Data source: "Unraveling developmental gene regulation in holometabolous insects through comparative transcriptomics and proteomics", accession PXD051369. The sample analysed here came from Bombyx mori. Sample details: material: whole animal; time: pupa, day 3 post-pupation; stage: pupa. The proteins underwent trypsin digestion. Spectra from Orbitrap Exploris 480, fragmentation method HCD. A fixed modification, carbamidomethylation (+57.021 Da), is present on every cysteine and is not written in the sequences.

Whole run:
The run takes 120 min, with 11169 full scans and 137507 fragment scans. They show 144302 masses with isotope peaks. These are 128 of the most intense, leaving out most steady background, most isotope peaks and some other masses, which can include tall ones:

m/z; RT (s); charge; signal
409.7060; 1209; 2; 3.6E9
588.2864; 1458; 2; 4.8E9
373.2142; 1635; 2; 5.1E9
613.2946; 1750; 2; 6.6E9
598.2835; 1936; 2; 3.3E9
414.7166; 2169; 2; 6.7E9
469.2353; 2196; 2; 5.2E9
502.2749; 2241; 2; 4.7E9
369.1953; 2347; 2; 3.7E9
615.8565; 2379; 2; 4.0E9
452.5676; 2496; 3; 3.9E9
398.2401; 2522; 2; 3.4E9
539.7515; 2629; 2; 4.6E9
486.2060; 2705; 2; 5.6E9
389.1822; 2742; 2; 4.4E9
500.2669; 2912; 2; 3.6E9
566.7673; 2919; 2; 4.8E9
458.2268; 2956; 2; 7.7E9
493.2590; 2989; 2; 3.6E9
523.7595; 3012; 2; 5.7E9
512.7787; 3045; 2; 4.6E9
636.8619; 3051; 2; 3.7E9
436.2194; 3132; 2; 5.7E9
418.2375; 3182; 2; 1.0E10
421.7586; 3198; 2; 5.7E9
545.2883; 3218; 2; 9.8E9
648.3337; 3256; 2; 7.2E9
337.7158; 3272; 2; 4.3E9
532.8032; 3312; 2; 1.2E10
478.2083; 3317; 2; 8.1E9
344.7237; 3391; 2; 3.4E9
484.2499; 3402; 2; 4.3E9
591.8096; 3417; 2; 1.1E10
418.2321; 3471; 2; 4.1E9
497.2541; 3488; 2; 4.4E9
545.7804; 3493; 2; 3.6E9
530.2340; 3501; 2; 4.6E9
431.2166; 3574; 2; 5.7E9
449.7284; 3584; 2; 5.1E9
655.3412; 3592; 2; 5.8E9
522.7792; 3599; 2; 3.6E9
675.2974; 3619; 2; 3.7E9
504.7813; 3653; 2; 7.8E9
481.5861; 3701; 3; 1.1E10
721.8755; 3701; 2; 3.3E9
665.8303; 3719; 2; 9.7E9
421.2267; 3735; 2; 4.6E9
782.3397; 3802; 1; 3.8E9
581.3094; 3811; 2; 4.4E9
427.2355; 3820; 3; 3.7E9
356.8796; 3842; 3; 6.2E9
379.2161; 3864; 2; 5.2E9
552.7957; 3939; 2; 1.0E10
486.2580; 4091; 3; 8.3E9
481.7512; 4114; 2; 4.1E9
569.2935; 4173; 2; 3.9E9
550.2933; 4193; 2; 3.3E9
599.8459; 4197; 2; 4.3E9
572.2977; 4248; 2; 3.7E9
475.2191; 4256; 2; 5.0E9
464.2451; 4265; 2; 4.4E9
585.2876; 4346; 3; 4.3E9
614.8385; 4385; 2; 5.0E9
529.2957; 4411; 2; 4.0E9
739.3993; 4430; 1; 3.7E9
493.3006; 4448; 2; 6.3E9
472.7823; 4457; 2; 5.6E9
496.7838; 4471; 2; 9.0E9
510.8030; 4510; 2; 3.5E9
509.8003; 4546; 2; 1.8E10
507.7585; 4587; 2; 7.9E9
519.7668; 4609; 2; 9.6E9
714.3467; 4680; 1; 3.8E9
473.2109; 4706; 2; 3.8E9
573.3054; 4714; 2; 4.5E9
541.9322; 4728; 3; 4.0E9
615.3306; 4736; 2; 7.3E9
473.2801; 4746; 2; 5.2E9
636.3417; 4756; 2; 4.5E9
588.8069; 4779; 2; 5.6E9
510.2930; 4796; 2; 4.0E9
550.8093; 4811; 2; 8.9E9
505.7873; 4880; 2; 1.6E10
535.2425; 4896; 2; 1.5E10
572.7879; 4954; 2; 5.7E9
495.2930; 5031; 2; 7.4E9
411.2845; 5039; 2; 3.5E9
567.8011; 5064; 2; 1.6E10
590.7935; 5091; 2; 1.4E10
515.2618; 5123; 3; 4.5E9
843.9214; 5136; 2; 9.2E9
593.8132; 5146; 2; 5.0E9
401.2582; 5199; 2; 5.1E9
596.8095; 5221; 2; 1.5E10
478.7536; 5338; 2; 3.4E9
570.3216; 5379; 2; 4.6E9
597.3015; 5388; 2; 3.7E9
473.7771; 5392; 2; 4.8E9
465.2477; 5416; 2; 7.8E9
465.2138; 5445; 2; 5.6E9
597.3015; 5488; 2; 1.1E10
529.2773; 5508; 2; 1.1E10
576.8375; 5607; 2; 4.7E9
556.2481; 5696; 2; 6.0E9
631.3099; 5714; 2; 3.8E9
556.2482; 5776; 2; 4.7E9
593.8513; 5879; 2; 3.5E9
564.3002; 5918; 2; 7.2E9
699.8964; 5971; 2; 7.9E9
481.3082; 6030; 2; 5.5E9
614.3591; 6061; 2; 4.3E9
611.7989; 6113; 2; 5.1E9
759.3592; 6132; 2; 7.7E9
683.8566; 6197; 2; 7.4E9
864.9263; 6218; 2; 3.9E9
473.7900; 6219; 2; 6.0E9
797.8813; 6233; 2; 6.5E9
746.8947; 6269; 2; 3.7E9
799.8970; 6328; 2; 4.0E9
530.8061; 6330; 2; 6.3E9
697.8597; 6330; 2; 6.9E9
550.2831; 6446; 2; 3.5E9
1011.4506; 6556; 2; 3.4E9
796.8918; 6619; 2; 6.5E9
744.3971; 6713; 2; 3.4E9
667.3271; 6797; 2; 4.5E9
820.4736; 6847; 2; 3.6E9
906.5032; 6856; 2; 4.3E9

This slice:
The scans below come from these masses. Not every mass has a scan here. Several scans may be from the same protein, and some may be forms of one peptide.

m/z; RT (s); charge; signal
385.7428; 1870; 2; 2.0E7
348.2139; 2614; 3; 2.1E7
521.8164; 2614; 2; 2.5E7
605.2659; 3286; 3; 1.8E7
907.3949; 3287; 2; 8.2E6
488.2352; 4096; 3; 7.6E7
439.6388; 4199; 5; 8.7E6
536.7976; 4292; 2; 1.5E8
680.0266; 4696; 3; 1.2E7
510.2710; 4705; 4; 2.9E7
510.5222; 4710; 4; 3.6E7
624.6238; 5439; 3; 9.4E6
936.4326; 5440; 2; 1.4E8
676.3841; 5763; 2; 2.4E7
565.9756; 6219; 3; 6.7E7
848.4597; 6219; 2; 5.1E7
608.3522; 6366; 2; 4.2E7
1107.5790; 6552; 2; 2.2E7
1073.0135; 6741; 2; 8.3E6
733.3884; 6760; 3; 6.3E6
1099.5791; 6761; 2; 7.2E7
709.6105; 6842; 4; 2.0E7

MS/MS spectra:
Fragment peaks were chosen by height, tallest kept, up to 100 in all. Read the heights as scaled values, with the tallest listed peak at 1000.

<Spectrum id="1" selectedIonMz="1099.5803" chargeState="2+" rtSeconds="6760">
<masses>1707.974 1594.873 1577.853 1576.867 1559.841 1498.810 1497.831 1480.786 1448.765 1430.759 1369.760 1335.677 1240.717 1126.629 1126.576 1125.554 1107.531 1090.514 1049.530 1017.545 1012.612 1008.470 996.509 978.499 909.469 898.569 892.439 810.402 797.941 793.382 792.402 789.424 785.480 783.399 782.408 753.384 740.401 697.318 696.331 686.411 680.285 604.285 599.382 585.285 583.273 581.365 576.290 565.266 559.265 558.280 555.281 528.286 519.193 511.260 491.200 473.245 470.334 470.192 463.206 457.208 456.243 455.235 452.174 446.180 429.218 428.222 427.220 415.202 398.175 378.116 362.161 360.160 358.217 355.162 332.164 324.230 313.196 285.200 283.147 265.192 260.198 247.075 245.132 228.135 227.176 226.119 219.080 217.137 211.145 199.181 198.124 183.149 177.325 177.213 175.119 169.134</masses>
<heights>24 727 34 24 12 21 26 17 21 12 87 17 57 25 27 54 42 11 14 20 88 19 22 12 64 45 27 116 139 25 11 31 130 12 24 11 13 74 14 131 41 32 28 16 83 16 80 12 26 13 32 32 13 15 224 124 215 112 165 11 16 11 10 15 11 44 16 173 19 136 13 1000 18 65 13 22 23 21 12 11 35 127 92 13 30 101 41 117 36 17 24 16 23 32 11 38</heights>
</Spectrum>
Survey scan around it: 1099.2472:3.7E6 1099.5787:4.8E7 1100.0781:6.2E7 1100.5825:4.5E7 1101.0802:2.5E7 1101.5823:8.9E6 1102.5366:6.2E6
Call: LMDMIPQEDINIVSEPLIK
Probability: 0.99
Also possible: none
Protein: Achaete scute target 1 (A0A8R2ATZ6)
Labelled peaks: int IP-CO at 183.149, int PQ-CO at 198.124, int LI-CO at 199.181, int IP at 211.145, a2 at 217.137, int MD-CO at 219.080, int PQ at 226.119, int LI at 227.176, int IN at 228.135, b2 at 245.132, int MD at 247.075, y2 at 260.198, int PLI at 324.230, a3 at 332.164, int PQE at 355.162, b3 at 360.160, int MDM at 378.116, int SEPL at 427.220, int DINI at 456.243, a4 at 463.206, int PQED at 470.192, y4 at 470.334, b4 at 491.200, a5 at 576.290, y5-H2O at 581.365, int PQEDI at 583.273, y5 at 599.382, b5 at 604.285, y6 at 686.411, int PQEDIN at 697.318, y7 at 785.480, y14-NH3 2+ at 789.424, y14 2+ at 797.941, y8 at 898.569, y9 at 1012.612, y11 at 1240.717, y12 at 1369.760, y13-NH3 at 1480.786, y13 at 1497.831, y14-H2O at 1576.867, y14-NH3 at 1577.853, y14 at 1594.873, y15 at 1707.974

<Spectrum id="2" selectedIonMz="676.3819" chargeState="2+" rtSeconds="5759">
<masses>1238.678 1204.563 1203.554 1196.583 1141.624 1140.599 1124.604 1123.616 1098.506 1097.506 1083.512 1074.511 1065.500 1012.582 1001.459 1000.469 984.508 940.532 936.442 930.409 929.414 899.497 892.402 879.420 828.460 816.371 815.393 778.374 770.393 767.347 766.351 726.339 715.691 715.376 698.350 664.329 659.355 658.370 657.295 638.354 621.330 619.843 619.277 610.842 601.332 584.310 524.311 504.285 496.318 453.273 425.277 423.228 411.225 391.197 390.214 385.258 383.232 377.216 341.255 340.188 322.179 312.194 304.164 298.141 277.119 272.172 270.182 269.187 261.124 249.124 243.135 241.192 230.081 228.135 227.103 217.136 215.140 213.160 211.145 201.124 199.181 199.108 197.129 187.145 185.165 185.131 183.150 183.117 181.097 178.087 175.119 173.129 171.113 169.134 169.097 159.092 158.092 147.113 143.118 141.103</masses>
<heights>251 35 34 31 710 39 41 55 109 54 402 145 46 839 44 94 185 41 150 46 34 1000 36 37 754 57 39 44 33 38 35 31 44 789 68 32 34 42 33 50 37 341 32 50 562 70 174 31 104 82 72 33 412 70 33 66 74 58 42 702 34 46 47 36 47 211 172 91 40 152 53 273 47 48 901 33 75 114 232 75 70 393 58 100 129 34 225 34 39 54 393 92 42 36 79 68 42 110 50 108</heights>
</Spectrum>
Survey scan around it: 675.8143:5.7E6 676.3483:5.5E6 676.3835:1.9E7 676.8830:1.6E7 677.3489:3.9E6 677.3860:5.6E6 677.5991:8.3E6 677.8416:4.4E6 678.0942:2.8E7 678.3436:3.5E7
Call: IPELAINPLSER
Probability: 0.99
Also possible: none
Protein: Calcium-binding protein p22 (692863, Q2F623)
Labelled peaks: y1-NH3 at 158.092, int LS-CO at 173.129, y1 at 175.119, a2 at 183.150, int LA at 185.131, int PE-CO at 199.108, int LS at 201.124, b2 at 211.145, int EL-CO at 215.140, int PE at 227.103, int IN at 228.135, int EL at 243.135, y2 at 304.164, a3 at 312.194, b3-H2O at 322.179, b3 at 340.188, y3 at 391.197, int PELA at 411.225, a4 at 425.277, b4 at 453.273, a5 at 496.318, y4 at 504.285, b5 at 524.311, y5-NH3 at 584.310, y5 at 601.332, y11-H2O 2+ at 610.842, y11 2+ at 619.843, int PELAIN at 638.354, y6-NH3 at 698.350, y6 at 715.376, y7 at 828.460, y8 at 899.497, y9 at 1012.582, y10-H2O at 1123.616, y10-NH3 at 1124.604, y10 at 1141.624, y11 at 1238.678

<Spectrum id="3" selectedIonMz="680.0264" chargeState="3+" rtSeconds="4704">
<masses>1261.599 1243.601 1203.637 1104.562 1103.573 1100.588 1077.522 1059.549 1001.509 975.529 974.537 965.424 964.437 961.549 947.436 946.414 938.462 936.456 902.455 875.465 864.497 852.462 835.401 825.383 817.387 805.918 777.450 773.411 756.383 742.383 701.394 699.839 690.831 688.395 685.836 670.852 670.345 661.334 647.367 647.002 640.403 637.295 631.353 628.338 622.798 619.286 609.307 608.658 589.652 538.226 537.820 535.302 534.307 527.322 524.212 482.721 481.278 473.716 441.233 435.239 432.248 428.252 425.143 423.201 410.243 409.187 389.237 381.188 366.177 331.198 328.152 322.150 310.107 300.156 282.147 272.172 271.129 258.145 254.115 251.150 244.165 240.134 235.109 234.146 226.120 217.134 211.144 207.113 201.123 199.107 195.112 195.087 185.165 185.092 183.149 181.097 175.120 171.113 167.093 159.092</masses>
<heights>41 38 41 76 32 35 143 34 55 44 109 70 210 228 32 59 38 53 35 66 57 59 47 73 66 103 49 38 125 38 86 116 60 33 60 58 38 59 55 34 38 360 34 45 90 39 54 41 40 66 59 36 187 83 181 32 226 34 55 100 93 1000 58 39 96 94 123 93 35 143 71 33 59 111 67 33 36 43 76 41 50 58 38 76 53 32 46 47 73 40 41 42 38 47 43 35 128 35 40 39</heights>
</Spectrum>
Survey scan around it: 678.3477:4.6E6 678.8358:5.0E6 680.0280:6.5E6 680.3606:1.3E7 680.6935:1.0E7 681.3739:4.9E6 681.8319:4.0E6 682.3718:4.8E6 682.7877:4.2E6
Call: VDGHDLPTELPSHLVPPSK
Probability: 0.99
Also possible: none
Protein: Achaete scute target 1 (A0A8R2ATZ6)
Labelled peaks: int GH-CO at 167.093, int PT-CO at 171.113, int PT-H2O at 181.097, int LP-CO at 183.149, int PS at 185.092, int GH at 195.087, int PP at 195.112, int PT at 199.107, int LP at 211.144, y2 at 234.146, int HL at 251.150, b3-H2O at 254.115, int PPS at 282.147, int PSH at 322.150, int PTE at 328.152, y3 at 331.198, int HDL at 366.177, a4 at 381.188, y7 2+ at 389.237, b4 at 409.187, y4-H2O at 410.243, int GHDL at 423.201, int DGHD at 425.143, y4 at 428.252, int LPSH at 435.239, int LPTE at 441.233, b9-H2O 2+ at 473.716, y9 2+ at 481.278, b9 2+ at 482.721, b5 at 524.212, y5 at 527.322, int PSHLV at 534.307, y10 2+ at 537.820, y16 3+ at 589.652, y17 3+ at 608.658, b6-H2O at 619.286, b6 at 637.295, y6 at 640.403, y18 3+ at 647.002, b13-H2O 2+ at 690.831, b13 2+ at 699.839, y13 2+ at 701.394, b14 2+ at 756.383, y7 at 777.450, b15 2+ at 805.918, b8-H2O at 817.387, b8 at 835.401, y8 at 864.497, y16-NH3 2+ at 875.465, b9-H2O at 946.414, y9 at 961.549, b9 at 964.437, b10 at 1077.522, b12-H2O at 1243.601, b12 at 1261.599

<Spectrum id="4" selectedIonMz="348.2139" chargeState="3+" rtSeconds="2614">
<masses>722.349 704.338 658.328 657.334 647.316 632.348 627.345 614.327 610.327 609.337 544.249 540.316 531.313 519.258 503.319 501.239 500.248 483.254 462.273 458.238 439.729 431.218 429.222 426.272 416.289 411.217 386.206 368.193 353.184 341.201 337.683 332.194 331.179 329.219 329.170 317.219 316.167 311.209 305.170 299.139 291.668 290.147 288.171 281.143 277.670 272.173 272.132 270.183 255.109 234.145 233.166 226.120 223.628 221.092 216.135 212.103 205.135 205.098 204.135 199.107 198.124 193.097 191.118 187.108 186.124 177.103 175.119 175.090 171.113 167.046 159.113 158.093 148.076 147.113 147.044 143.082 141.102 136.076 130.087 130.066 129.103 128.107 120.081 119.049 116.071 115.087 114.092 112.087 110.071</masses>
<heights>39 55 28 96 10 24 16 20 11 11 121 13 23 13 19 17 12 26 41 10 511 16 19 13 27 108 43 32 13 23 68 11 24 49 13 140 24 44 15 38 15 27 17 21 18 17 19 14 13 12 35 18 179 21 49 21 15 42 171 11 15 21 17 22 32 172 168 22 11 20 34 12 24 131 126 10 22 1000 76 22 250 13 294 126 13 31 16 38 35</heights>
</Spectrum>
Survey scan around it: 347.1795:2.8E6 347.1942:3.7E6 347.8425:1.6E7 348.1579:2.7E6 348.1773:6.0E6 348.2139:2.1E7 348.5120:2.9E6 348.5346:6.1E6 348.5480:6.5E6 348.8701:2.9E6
Call: SKLPNSVLGK
Probability: 0.99
Also possible: none
Protein: Achaete scute target 1 (A0A8R2ATZ6)
Labelled peaks: y1-H2O at 129.103, y1-NH3 at 130.087, y1 at 147.113, y3 2+ at 159.113, y2-H2O at 186.124, y2-NH3 at 187.108, b2-H2O at 198.124, b2-NH3 at 199.107, y2 at 204.135, b2 at 216.135, b6-H2O 2+ at 305.170, b3-H2O at 311.209, y3 at 317.219, b3 at 329.219, y4 at 416.289, b4 at 426.272, y5 at 503.319, b5 at 540.316, b6-H2O at 609.337, b6-NH3 at 610.327, b6 at 627.345

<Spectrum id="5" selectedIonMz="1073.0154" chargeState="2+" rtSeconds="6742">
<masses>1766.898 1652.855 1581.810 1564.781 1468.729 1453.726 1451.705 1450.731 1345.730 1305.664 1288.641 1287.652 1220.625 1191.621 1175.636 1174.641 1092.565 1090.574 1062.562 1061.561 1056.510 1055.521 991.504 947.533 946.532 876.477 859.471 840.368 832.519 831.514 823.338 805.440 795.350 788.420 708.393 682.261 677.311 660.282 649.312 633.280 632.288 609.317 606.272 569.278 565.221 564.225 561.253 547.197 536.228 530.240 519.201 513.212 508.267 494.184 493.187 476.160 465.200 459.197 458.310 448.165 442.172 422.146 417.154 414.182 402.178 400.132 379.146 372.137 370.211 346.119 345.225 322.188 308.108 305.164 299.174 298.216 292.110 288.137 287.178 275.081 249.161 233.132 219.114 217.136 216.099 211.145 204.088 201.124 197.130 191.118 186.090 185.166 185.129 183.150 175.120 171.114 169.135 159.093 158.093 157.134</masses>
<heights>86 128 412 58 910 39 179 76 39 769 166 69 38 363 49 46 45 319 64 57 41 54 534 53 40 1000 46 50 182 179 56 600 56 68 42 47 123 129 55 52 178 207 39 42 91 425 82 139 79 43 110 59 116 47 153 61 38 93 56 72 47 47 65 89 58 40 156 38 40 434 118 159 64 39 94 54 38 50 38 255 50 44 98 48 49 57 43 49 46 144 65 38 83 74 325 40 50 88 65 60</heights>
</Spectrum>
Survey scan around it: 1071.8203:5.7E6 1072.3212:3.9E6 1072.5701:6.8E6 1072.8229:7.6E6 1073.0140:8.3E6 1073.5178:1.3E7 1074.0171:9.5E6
Call: AFCNALYNTVDAPVTWFR
Probability: 0.99
Also possible: none
Protein: NADH dehydrogenase [ubiquinone] 1 beta subcomplex subunit 10 (Q1HPL8)
Labelled peaks: y1-NH3 at 158.093, imm W at 159.093, int PV-CO at 169.135, y1 at 175.120, int NA at 186.090, a2 at 191.118, int PV at 197.130, int TV at 201.124, int NT at 216.099, b2 at 219.114, int CN at 275.081, int TW at 288.137, int NAL at 299.174, y2-NH3 at 305.164, int FC at 308.108, y2 at 322.188, int CNA at 346.119, b3 at 379.146, b4-NH3 at 476.160, b4 at 493.187, y3 at 508.267, a5 at 536.228, b5-NH3 at 547.197, b5 at 564.225, y4 at 609.317, a6 at 649.312, b6-NH3 at 660.282, b6 at 677.311, y5 at 708.393, y6 at 805.440, b7 at 840.368, y7 at 876.477, y8 at 991.504, y9 at 1090.574, y10 at 1191.621, y11-H2O at 1287.652, y11-NH3 at 1288.641, y11 at 1305.664, y12-NH3 at 1451.705, y12 at 1468.729, y13-NH3 at 1564.781, y13 at 1581.810, y14 at 1652.855, y15 at 1766.898
Likely also present: LALYTALGGIKPHQCLPITIDVGTNTQSM(ox)LDDPLYIGLR (4+), giving b2 at 185.129, b3 at 298.216, y3 at 345.225, y4 at 458.310, y7 at 831.514, y9 at 1061.561

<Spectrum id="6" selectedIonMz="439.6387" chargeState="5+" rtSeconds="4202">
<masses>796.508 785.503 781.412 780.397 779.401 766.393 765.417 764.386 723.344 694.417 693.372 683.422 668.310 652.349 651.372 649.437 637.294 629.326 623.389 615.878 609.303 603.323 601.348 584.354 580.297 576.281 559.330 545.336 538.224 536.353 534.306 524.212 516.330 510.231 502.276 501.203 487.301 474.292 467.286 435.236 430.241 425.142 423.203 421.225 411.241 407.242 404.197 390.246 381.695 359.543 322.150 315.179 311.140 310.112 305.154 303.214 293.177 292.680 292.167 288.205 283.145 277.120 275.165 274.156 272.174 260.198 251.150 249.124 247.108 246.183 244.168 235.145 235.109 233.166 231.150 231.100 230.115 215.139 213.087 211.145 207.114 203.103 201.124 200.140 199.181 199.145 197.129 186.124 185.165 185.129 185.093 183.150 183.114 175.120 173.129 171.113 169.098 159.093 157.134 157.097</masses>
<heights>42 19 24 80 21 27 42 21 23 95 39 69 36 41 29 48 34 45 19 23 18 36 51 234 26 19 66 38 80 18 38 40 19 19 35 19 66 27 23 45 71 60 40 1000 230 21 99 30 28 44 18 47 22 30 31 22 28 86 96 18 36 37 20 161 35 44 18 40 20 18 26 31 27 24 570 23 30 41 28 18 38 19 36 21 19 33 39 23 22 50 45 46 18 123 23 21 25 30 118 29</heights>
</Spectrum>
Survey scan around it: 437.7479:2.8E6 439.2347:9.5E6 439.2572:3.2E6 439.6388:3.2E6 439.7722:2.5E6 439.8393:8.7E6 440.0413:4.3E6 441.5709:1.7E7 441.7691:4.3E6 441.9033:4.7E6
Against scan 3, this peptide measures about 156.10 Da heavier. Recurring here: that scan's b5 and b6. Shifted by that mass: scan 3's y2 to 390.246 (y3 here), y3 to 487.301 (y4 here), y4 to 584.354 (y5 here), y5 to 683.422 (y6 here), y6 to 796.508 (y7 here).
Call: VDGHDLPTELPSHLVPPSKR
Probability: 0.99
Also possible: none
Protein: Achaete scute target 1 (A0A8R2ATZ6)
Labelled peaks: y1 at 175.120, y5 2+ at 292.680, y2 at 303.214, y3 at 390.246, y8 2+ at 467.286, y4 at 487.301, b5 at 524.212, y10 2+ at 559.330, y5 at 584.354, a6 at 609.303, y11 2+ at 615.878, b6 at 637.294, y6 at 683.422, y7 at 796.508

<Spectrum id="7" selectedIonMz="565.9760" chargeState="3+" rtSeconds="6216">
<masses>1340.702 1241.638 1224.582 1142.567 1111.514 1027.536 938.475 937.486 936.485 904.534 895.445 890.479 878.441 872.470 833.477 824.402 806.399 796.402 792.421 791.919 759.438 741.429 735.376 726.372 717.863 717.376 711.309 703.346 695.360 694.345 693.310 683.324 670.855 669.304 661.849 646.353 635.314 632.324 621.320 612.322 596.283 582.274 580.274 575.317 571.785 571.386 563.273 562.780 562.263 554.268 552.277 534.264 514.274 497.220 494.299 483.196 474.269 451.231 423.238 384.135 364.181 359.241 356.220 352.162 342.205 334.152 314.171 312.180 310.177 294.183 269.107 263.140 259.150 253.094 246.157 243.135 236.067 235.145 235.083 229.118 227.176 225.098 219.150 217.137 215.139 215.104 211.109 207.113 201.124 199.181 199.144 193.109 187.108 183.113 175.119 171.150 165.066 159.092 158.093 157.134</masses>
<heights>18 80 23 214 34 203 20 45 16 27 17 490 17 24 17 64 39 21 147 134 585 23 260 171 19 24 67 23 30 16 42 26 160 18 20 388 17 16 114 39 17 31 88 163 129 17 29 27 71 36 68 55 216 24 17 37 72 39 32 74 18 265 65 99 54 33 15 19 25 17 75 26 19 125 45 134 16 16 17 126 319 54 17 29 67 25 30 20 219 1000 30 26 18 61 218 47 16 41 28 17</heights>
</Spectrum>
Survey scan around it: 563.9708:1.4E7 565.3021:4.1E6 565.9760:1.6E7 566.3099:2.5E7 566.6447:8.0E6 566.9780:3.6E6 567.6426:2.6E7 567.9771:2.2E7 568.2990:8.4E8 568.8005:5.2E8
Call: LLEVVDHMLATDIAR
Probability: 0.99
Also possible: none
Protein: Achaete scute target 1 (A0A8R2ATZ6)
Labelled peaks: y1-NH3 at 158.093, int VV-CO at 171.150, y1 at 175.119, int VD-CO at 187.108, int VV at 199.144, a2 at 199.181, int EV-CO at 201.124, int EV-H2O at 211.109, int VD at 215.104, int LE-CO at 215.139, int DH-CO at 225.098, b2 at 227.176, int EV at 229.118, int LE at 243.135, y2 at 246.157, int DH at 253.094, int HM at 269.107, int VVD at 314.171, int LEV at 342.205, int VDH at 352.162, b3 at 356.220, y3 at 359.241, int DHM at 384.135, int VVDH at 451.231, y4 at 474.269, int DHML at 497.220, y9 2+ at 514.274, y10-H2O 2+ at 562.780, y10-NH3 2+ at 563.273, y10 2+ at 571.785, y5 at 575.317, y11 2+ at 621.320, y6 at 646.353, y12-H2O 2+ at 661.849, y12 2+ at 670.855, y13-H2O 2+ at 726.372, y13 2+ at 735.376, y7-H2O at 741.429, y7 at 759.438, y14 2+ at 791.919, y14 2+ M+1 at 792.421, y8-H2O at 872.470, y8 at 890.479, b8 at 937.486, y9 at 1027.536, y10 at 1142.567, y11 at 1241.638, y12 at 1340.702

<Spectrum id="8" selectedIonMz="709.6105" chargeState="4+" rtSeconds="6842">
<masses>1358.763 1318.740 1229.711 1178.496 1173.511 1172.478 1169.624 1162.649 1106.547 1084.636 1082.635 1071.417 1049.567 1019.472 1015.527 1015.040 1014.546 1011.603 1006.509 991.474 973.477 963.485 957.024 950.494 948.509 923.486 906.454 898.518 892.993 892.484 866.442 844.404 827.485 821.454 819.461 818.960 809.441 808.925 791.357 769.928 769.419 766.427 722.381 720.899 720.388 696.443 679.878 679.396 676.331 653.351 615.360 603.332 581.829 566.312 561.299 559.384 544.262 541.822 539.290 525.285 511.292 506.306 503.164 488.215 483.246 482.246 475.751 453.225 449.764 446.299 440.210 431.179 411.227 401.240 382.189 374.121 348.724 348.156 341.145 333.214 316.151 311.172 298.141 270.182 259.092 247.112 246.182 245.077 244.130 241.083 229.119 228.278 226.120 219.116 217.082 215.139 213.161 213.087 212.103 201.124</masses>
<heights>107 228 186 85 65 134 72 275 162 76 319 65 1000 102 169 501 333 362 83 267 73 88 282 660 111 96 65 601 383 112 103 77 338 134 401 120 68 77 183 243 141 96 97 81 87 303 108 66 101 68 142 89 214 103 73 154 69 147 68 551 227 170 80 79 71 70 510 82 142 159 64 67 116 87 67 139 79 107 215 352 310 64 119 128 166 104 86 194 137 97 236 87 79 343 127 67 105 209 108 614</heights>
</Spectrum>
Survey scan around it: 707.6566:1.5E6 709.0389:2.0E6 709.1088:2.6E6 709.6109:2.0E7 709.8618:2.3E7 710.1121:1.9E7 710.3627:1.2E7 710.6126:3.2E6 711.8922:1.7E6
Call: LSDIDKDGFLDEEEFALAMHLISVK
Probability: 0.99
Also possible: none
Protein: Achaete scute target 1 (A0A8R2ATZ6)
Labelled peaks: b2 at 201.124, y4-NH3 2+ at 215.139, y2 at 246.182, b3-H2O at 298.141, b3 at 316.151, y3 at 333.214, int EFA at 348.156, y6 2+ at 348.724, int DEE at 374.121, int MHL at 382.189, b4-H2O at 411.227, int SDID at 431.179, y4 at 446.299, y8 2+ at 449.764, int LAMH at 453.225, int DEEE at 503.164, y9 2+ at 506.306, y10 2+ at 541.822, b5 at 544.262, y5 at 559.384, y11 2+ at 615.360, y12 2+ at 679.878, y6 at 696.443, y14 2+ at 808.925, y7 at 827.485, b8 at 844.404, y15 2+ at 866.442, y8 at 898.518, a9 at 963.485, b9-H2O at 973.477, b9 at 991.474, y9 at 1011.603, y10 at 1082.635, y11 at 1229.711, y12 at 1358.763

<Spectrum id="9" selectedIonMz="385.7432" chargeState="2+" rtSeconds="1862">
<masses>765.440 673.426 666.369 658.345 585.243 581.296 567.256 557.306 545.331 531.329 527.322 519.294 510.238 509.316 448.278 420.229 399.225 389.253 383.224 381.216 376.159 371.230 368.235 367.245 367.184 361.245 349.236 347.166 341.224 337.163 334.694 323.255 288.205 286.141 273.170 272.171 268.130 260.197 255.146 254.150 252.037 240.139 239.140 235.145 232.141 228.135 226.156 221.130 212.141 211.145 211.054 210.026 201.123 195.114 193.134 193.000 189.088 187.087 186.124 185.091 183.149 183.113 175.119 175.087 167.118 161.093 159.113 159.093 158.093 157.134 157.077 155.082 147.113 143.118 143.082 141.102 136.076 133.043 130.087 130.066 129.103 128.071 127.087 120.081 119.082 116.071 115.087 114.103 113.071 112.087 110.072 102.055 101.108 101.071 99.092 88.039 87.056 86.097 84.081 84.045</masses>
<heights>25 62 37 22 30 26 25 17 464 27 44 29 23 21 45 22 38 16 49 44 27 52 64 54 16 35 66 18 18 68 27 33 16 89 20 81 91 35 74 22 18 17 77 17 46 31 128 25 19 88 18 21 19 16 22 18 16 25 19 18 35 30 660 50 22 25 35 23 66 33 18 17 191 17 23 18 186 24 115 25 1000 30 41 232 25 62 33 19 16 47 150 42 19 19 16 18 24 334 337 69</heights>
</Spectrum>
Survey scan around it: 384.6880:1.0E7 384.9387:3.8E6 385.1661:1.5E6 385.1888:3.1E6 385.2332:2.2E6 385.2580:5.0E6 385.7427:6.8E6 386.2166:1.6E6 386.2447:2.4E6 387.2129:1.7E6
Call: unknown

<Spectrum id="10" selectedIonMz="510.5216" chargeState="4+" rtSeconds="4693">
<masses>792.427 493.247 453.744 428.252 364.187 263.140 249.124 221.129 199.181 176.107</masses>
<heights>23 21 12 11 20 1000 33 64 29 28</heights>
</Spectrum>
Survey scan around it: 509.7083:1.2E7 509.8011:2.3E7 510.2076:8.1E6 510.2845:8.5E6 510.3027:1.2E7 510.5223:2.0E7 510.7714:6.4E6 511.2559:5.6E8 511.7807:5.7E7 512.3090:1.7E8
Call: unassigned

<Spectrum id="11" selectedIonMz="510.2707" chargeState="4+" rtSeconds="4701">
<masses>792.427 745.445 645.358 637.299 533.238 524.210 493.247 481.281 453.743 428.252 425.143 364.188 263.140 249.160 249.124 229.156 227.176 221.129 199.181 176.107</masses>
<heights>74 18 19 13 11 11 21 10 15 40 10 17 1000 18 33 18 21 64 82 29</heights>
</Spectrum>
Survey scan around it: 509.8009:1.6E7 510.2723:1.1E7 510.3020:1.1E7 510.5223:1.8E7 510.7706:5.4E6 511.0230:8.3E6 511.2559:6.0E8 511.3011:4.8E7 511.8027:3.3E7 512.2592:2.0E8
The same neutral mass as scan 3, in a different charge state and at about the same time. Recurring here: scan 3's b5, b6, y4 and y9 2+.
Call: VDGHDLPTELPSHLVPPSK
Probability: 0.60
Also possible: none
Protein: Achaete scute target 1 (A0A8R2ATZ6), if the peptide is right
Labelled peaks: y4 at 428.252, y9 2+ at 481.281, b5 at 524.210, b6 at 637.299

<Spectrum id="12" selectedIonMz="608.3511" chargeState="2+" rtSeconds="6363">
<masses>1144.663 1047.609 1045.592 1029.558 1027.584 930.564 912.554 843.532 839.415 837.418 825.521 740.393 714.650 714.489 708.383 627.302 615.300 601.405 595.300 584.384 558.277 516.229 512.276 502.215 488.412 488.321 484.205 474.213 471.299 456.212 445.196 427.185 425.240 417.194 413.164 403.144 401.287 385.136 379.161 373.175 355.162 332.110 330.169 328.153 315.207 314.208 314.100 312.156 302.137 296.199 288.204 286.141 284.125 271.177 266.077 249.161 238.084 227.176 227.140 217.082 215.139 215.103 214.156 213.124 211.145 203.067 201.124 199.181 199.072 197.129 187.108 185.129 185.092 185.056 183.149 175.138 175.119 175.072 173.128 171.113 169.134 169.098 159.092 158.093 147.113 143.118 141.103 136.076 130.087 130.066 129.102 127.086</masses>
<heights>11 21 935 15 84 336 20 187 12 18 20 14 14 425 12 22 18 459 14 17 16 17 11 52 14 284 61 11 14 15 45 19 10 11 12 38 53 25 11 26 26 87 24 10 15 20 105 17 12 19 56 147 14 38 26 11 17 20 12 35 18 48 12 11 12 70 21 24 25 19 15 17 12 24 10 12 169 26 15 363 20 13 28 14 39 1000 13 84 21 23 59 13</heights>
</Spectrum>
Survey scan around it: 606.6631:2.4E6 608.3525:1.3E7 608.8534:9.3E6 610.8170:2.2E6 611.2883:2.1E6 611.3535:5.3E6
Call: AVDSEILSILR
Probability: 0.99
Also possible: none
Protein: NADH dehydrogenase [ubiquinone] 1 beta subcomplex subunit 10 (Q1HPL8)
Labelled peaks: a2 at 143.118, y1-NH3 at 158.093, b2 at 171.113, int LS-CO at 173.128, int DS-CO at 175.072, y1 at 175.119, int DS-H2O at 185.056, int VD-CO at 187.108, int SE-H2O at 199.072, int IL-CO at 199.181, int LS at 201.124, int DS at 203.067, int VD at 215.103, int SE at 217.082, int IL at 227.176, y2-NH3 at 271.177, int VDS-H2O at 284.125, b3 at 286.141, y2 at 288.204, int ILS-H2O at 296.199, int VDS at 302.137, int SEI-H2O at 312.156, int DSE-H2O at 314.100, int ILS at 314.208, int SEI at 330.169, int DSE at 332.110, b4-H2O at 355.162, b4 at 373.175, y3 at 401.287, int DSEI at 445.196, y4-NH3 at 471.299, b5-H2O at 484.205, y4 at 488.321, b5 at 502.215, y5-NH3 at 584.384, y5 at 601.405, b6 at 615.300, y6 at 714.489, y7-H2O at 825.521, y7 at 843.532, y8-H2O at 912.554, y8 at 930.564, y9-H2O at 1027.584, y9 at 1045.592, y10 at 1144.663

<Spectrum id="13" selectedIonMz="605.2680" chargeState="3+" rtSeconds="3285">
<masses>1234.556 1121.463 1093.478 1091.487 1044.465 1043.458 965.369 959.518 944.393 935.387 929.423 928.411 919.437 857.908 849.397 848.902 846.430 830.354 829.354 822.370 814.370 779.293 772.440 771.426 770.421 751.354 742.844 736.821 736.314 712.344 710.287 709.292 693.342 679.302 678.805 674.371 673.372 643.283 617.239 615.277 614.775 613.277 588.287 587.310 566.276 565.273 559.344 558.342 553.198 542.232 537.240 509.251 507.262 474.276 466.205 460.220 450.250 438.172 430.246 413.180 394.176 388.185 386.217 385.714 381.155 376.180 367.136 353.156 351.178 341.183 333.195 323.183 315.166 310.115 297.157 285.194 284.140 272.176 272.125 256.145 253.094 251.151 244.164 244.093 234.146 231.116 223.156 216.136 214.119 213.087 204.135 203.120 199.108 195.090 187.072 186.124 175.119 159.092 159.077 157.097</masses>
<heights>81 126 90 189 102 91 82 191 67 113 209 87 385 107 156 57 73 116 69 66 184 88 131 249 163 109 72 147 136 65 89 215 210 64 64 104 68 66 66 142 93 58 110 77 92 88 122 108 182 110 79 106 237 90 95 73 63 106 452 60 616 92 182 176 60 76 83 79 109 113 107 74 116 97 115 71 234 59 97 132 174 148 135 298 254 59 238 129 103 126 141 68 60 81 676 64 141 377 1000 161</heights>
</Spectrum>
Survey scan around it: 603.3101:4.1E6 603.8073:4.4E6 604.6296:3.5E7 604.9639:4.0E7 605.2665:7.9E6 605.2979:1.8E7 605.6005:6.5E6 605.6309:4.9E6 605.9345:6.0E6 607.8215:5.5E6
Call: GEGVDAGHGDPEWICSK
Probability: 0.99
Also possible: none
Protein: Achaete scute target 1 (A0A8R2ATZ6)
Labelled peaks: a2 at 159.077, imm W at 159.092, b2 at 187.072, y2-H2O at 216.136, y2 at 234.146, b3 at 244.093, int GVD at 272.125, int HGD at 310.115, b8-H2O 2+ at 353.156, int GHGD at 367.136, int DAGH at 381.155, y3 at 394.176, int PEW at 413.180, y7 2+ at 460.220, y4 at 507.262, y9-H2O 2+ at 537.240, y10 2+ at 614.775, y11 2+ at 643.283, y12 2+ at 678.805, y12 2+ M+1 at 679.302, y5 at 693.342, y13 2+ at 736.314, y13 2+ M+1 at 736.821, y15 2+ at 814.370, y7 at 919.437, y9 at 1091.487, b12 at 1121.463
Likely also present: VGGVHDFTDNPDKPWK (3+), giving b2 at 157.097, b3 at 214.119, y2 at 333.195, y3 at 430.246, b5 at 450.250, y4 at 558.342, b6 at 565.273, y5 at 673.372, b7 at 712.344, y6 at 770.421

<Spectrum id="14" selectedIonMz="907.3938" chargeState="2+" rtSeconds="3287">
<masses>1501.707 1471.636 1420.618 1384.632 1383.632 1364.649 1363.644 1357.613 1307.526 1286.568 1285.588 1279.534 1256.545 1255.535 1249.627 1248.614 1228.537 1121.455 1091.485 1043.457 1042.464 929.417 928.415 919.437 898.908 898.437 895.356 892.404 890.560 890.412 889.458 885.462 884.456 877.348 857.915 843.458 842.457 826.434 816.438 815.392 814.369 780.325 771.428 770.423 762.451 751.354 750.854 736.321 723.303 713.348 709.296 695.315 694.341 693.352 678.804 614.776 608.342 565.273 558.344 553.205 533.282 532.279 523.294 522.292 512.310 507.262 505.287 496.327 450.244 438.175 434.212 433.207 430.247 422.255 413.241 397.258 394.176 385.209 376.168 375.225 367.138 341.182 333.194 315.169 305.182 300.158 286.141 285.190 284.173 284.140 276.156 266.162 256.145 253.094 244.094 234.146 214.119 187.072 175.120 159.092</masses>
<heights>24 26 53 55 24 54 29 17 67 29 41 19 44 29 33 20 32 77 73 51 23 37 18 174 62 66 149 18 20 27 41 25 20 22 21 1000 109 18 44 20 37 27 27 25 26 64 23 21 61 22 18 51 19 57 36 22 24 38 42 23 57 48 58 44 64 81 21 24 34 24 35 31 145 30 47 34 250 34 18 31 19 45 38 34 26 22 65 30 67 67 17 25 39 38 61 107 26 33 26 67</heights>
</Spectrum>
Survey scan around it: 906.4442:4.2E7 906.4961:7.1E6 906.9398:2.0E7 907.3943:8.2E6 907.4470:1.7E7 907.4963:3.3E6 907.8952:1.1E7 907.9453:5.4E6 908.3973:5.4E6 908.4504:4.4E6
Same neutral mass as scan 13, in a different charge state and at about the same time. The peaks in common include that scan's y3, y4, y7, y9, y10 2+, y12 2+, y13 2+ and y15 2+.
Call: GEGVDAGHGDPEWICSK
Probability: 0.99
Also possible: none
Protein: Achaete scute target 1 (A0A8R2ATZ6)
Labelled peaks: imm W at 159.092, b2 at 187.072, y2 at 234.146, b3 at 244.094, int EGV at 286.141, int GHGD at 367.138, y3-H2O at 376.168, y3 at 394.176, y4 at 507.262, y10 2+ at 614.776, y12 2+ at 678.804, a8 at 695.315, b8 at 723.303, y13 2+ at 736.321, b9 at 780.325, y15 2+ at 814.369, b10-H2O at 877.348, b10 at 895.356, y7 at 919.437, y9 at 1091.485, b12 at 1121.455, y10 at 1228.537, a13 at 1279.534, b13 at 1307.526, b14 at 1420.618, y13 at 1471.636

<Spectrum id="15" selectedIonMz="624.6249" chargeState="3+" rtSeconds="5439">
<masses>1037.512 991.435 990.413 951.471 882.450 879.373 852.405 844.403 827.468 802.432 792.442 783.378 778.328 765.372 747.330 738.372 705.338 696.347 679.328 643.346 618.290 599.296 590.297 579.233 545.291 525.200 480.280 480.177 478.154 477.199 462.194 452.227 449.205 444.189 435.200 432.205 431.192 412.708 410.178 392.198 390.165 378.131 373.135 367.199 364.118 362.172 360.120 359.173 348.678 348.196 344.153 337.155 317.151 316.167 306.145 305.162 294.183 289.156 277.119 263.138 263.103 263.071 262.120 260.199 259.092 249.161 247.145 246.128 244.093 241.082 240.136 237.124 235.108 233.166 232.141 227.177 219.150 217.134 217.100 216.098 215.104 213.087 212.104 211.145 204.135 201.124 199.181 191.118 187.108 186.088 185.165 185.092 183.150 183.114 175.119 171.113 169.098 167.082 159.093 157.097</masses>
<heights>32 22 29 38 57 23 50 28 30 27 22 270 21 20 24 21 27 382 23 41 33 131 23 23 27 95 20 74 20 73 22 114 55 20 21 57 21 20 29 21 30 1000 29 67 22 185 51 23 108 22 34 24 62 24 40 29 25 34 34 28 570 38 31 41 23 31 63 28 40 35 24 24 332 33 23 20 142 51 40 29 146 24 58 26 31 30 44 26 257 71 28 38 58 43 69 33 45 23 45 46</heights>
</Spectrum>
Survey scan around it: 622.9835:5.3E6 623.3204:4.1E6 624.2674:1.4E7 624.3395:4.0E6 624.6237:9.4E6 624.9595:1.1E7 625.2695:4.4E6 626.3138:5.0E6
Call: GGAFEGVEDQVSPFGYGR
Probability: 0.99
Also possible: none
Protein: Achaete scute target 1 (A0A8R2ATZ6)
Labelled peaks: y1 at 175.119, b3 at 186.088, y2 at 232.141, y6 2+ at 348.678, int EDQ at 373.135, y7 2+ at 392.198, y4-NH3 at 435.200, b5-H2O at 444.189, y4 at 452.227, b5 at 462.194, a7 at 590.297, y5 at 599.296, b7 at 618.290, y6-NH3 at 679.328, y6 at 696.347, b8 at 747.330, y7-H2O at 765.372, y7 at 783.378, y8 at 882.450, b10 at 990.413

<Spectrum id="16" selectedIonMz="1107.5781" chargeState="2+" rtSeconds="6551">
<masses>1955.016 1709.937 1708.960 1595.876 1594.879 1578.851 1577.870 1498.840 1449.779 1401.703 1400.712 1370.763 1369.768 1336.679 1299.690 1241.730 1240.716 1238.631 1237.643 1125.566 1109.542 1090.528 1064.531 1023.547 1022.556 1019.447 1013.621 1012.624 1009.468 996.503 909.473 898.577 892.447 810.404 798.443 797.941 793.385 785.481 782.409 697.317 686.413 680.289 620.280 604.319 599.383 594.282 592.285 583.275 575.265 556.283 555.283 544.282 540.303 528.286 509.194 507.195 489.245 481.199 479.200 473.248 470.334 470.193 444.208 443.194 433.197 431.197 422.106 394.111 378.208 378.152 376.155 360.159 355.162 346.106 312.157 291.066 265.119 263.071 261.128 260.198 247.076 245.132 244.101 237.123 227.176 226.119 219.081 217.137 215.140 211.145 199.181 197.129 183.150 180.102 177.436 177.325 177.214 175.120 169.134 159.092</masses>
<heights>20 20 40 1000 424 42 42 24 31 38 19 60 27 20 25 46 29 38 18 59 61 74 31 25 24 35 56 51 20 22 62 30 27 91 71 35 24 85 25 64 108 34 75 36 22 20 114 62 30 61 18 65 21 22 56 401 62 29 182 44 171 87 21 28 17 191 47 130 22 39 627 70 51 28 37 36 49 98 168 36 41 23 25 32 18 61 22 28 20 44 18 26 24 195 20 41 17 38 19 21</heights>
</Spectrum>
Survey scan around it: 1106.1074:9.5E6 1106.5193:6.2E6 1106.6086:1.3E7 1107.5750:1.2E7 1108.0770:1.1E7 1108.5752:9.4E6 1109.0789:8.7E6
Compared with scan 1, this peptide measures about 16.00 Da heavier. The peaks in common include scan 1's y5, y6, y7, y8, y11, y12, y14 and y14 2+. Moved by the same mass: scan 1's b2 to 261.128, b3 to 376.155, b4 to 507.195, b5 to 620.280.
Call: LM(ox)DMIPQEDINIVSEPLIK
Probability: 0.98
Also possible: none
Protein: Achaete scute target 1 (A0A8R2ATZ6)
Labelled peaks: b2-CH4SO at 197.129, y2 at 260.198, b2 at 261.128, b3-CH4SO at 312.157, int PQE at 355.162, int DMI at 360.159, b3 at 376.155, int M(ox)DM at 394.111, b4-CH4SO at 443.194, int PQED at 470.193, y4 at 470.334, a4 at 479.200, b4 at 507.195, b5-CH4SO at 556.283, int PQEDI at 583.275, a5 at 592.285, y5 at 599.383, b5 at 620.280, y6 at 686.413, int PQEDIN at 697.317, y7 at 785.481, y14 2+ at 797.941, y8 at 898.577, y11 at 1240.716, y12 at 1369.768, y14-NH3 at 1577.870, y14 at 1594.879

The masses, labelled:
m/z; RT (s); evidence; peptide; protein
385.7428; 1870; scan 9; unassigned; -
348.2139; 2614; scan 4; SKLPNSVLGK; Achaete scute target 1 (A0A8R2ATZ6)
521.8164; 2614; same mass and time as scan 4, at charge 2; SKLPNSVLGK; Achaete scute target 1 (A0A8R2ATZ6)
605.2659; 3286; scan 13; GEGVDAGHGDPEWICSK; Achaete scute target 1 (A0A8R2ATZ6)
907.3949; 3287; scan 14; GEGVDAGHGDPEWICSK; Achaete scute target 1 (A0A8R2ATZ6)
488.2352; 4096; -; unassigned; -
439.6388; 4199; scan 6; VDGHDLPTELPSHLVPPSKR; Achaete scute target 1 (A0A8R2ATZ6)
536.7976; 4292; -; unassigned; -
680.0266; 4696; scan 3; VDGHDLPTELPSHLVPPSK; Achaete scute target 1 (A0A8R2ATZ6)
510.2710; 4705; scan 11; VDGHDLPTELPSHLVPPSK (uncertain); Achaete scute target 1 (A0A8R2ATZ6), if the peptide is right
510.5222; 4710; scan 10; unassigned; -
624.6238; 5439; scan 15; GGAFEGVEDQVSPFGYGR; Achaete scute target 1 (A0A8R2ATZ6)
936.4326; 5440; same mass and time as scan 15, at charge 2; GGAFEGVEDQVSPFGYGR; Achaete scute target 1 (A0A8R2ATZ6)
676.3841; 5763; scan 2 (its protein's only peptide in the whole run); IPELAINPLSER; Calcium-binding protein p22 (Q2F623) (rests on one peptide)
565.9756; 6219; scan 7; LLEVVDHMLATDIAR; Achaete scute target 1 (A0A8R2ATZ6)
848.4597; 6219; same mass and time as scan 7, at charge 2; LLEVVDHMLATDIAR; Achaete scute target 1 (A0A8R2ATZ6)
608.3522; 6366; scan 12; AVDSEILSILR; NADH dehydrogenase [ubiquinone] 1 beta subcomplex subunit 10 (Q1HPL8)
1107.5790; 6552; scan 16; LM(ox)DMIPQEDINIVSEPLIK; Achaete scute target 1 (A0A8R2ATZ6)
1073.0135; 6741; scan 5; AFCNALYNTVDAPVTWFR; NADH dehydrogenase [ubiquinone] 1 beta subcomplex subunit 10 (Q1HPL8)
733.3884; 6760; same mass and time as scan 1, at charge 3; LMDMIPQEDINIVSEPLIK; Achaete scute target 1 (A0A8R2ATZ6)
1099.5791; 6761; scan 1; LMDMIPQEDINIVSEPLIK; Achaete scute target 1 (A0A8R2ATZ6)
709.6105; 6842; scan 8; LSDIDKDGFLDEEEFALAMHLISVK; Achaete scute target 1 (A0A8R2ATZ6)

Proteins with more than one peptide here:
- Scans 1, 3, 4, 6, 7, 8, 13, 14, 15 and 16: 8 peptides of Achaete scute target 1 (A0A8R2ATZ6). These scans cover residues 375-443, 474-483 and 487-531 of its 532 residues. Scan 11 may belong here too.
- Scans 5 and 12: 2 peptides of NADH dehydrogenase [ubiquinone] 1 beta subcomplex subunit 10 (Q1HPL8). These scans cover residues 15-32 and 79-89 of its 159 residues.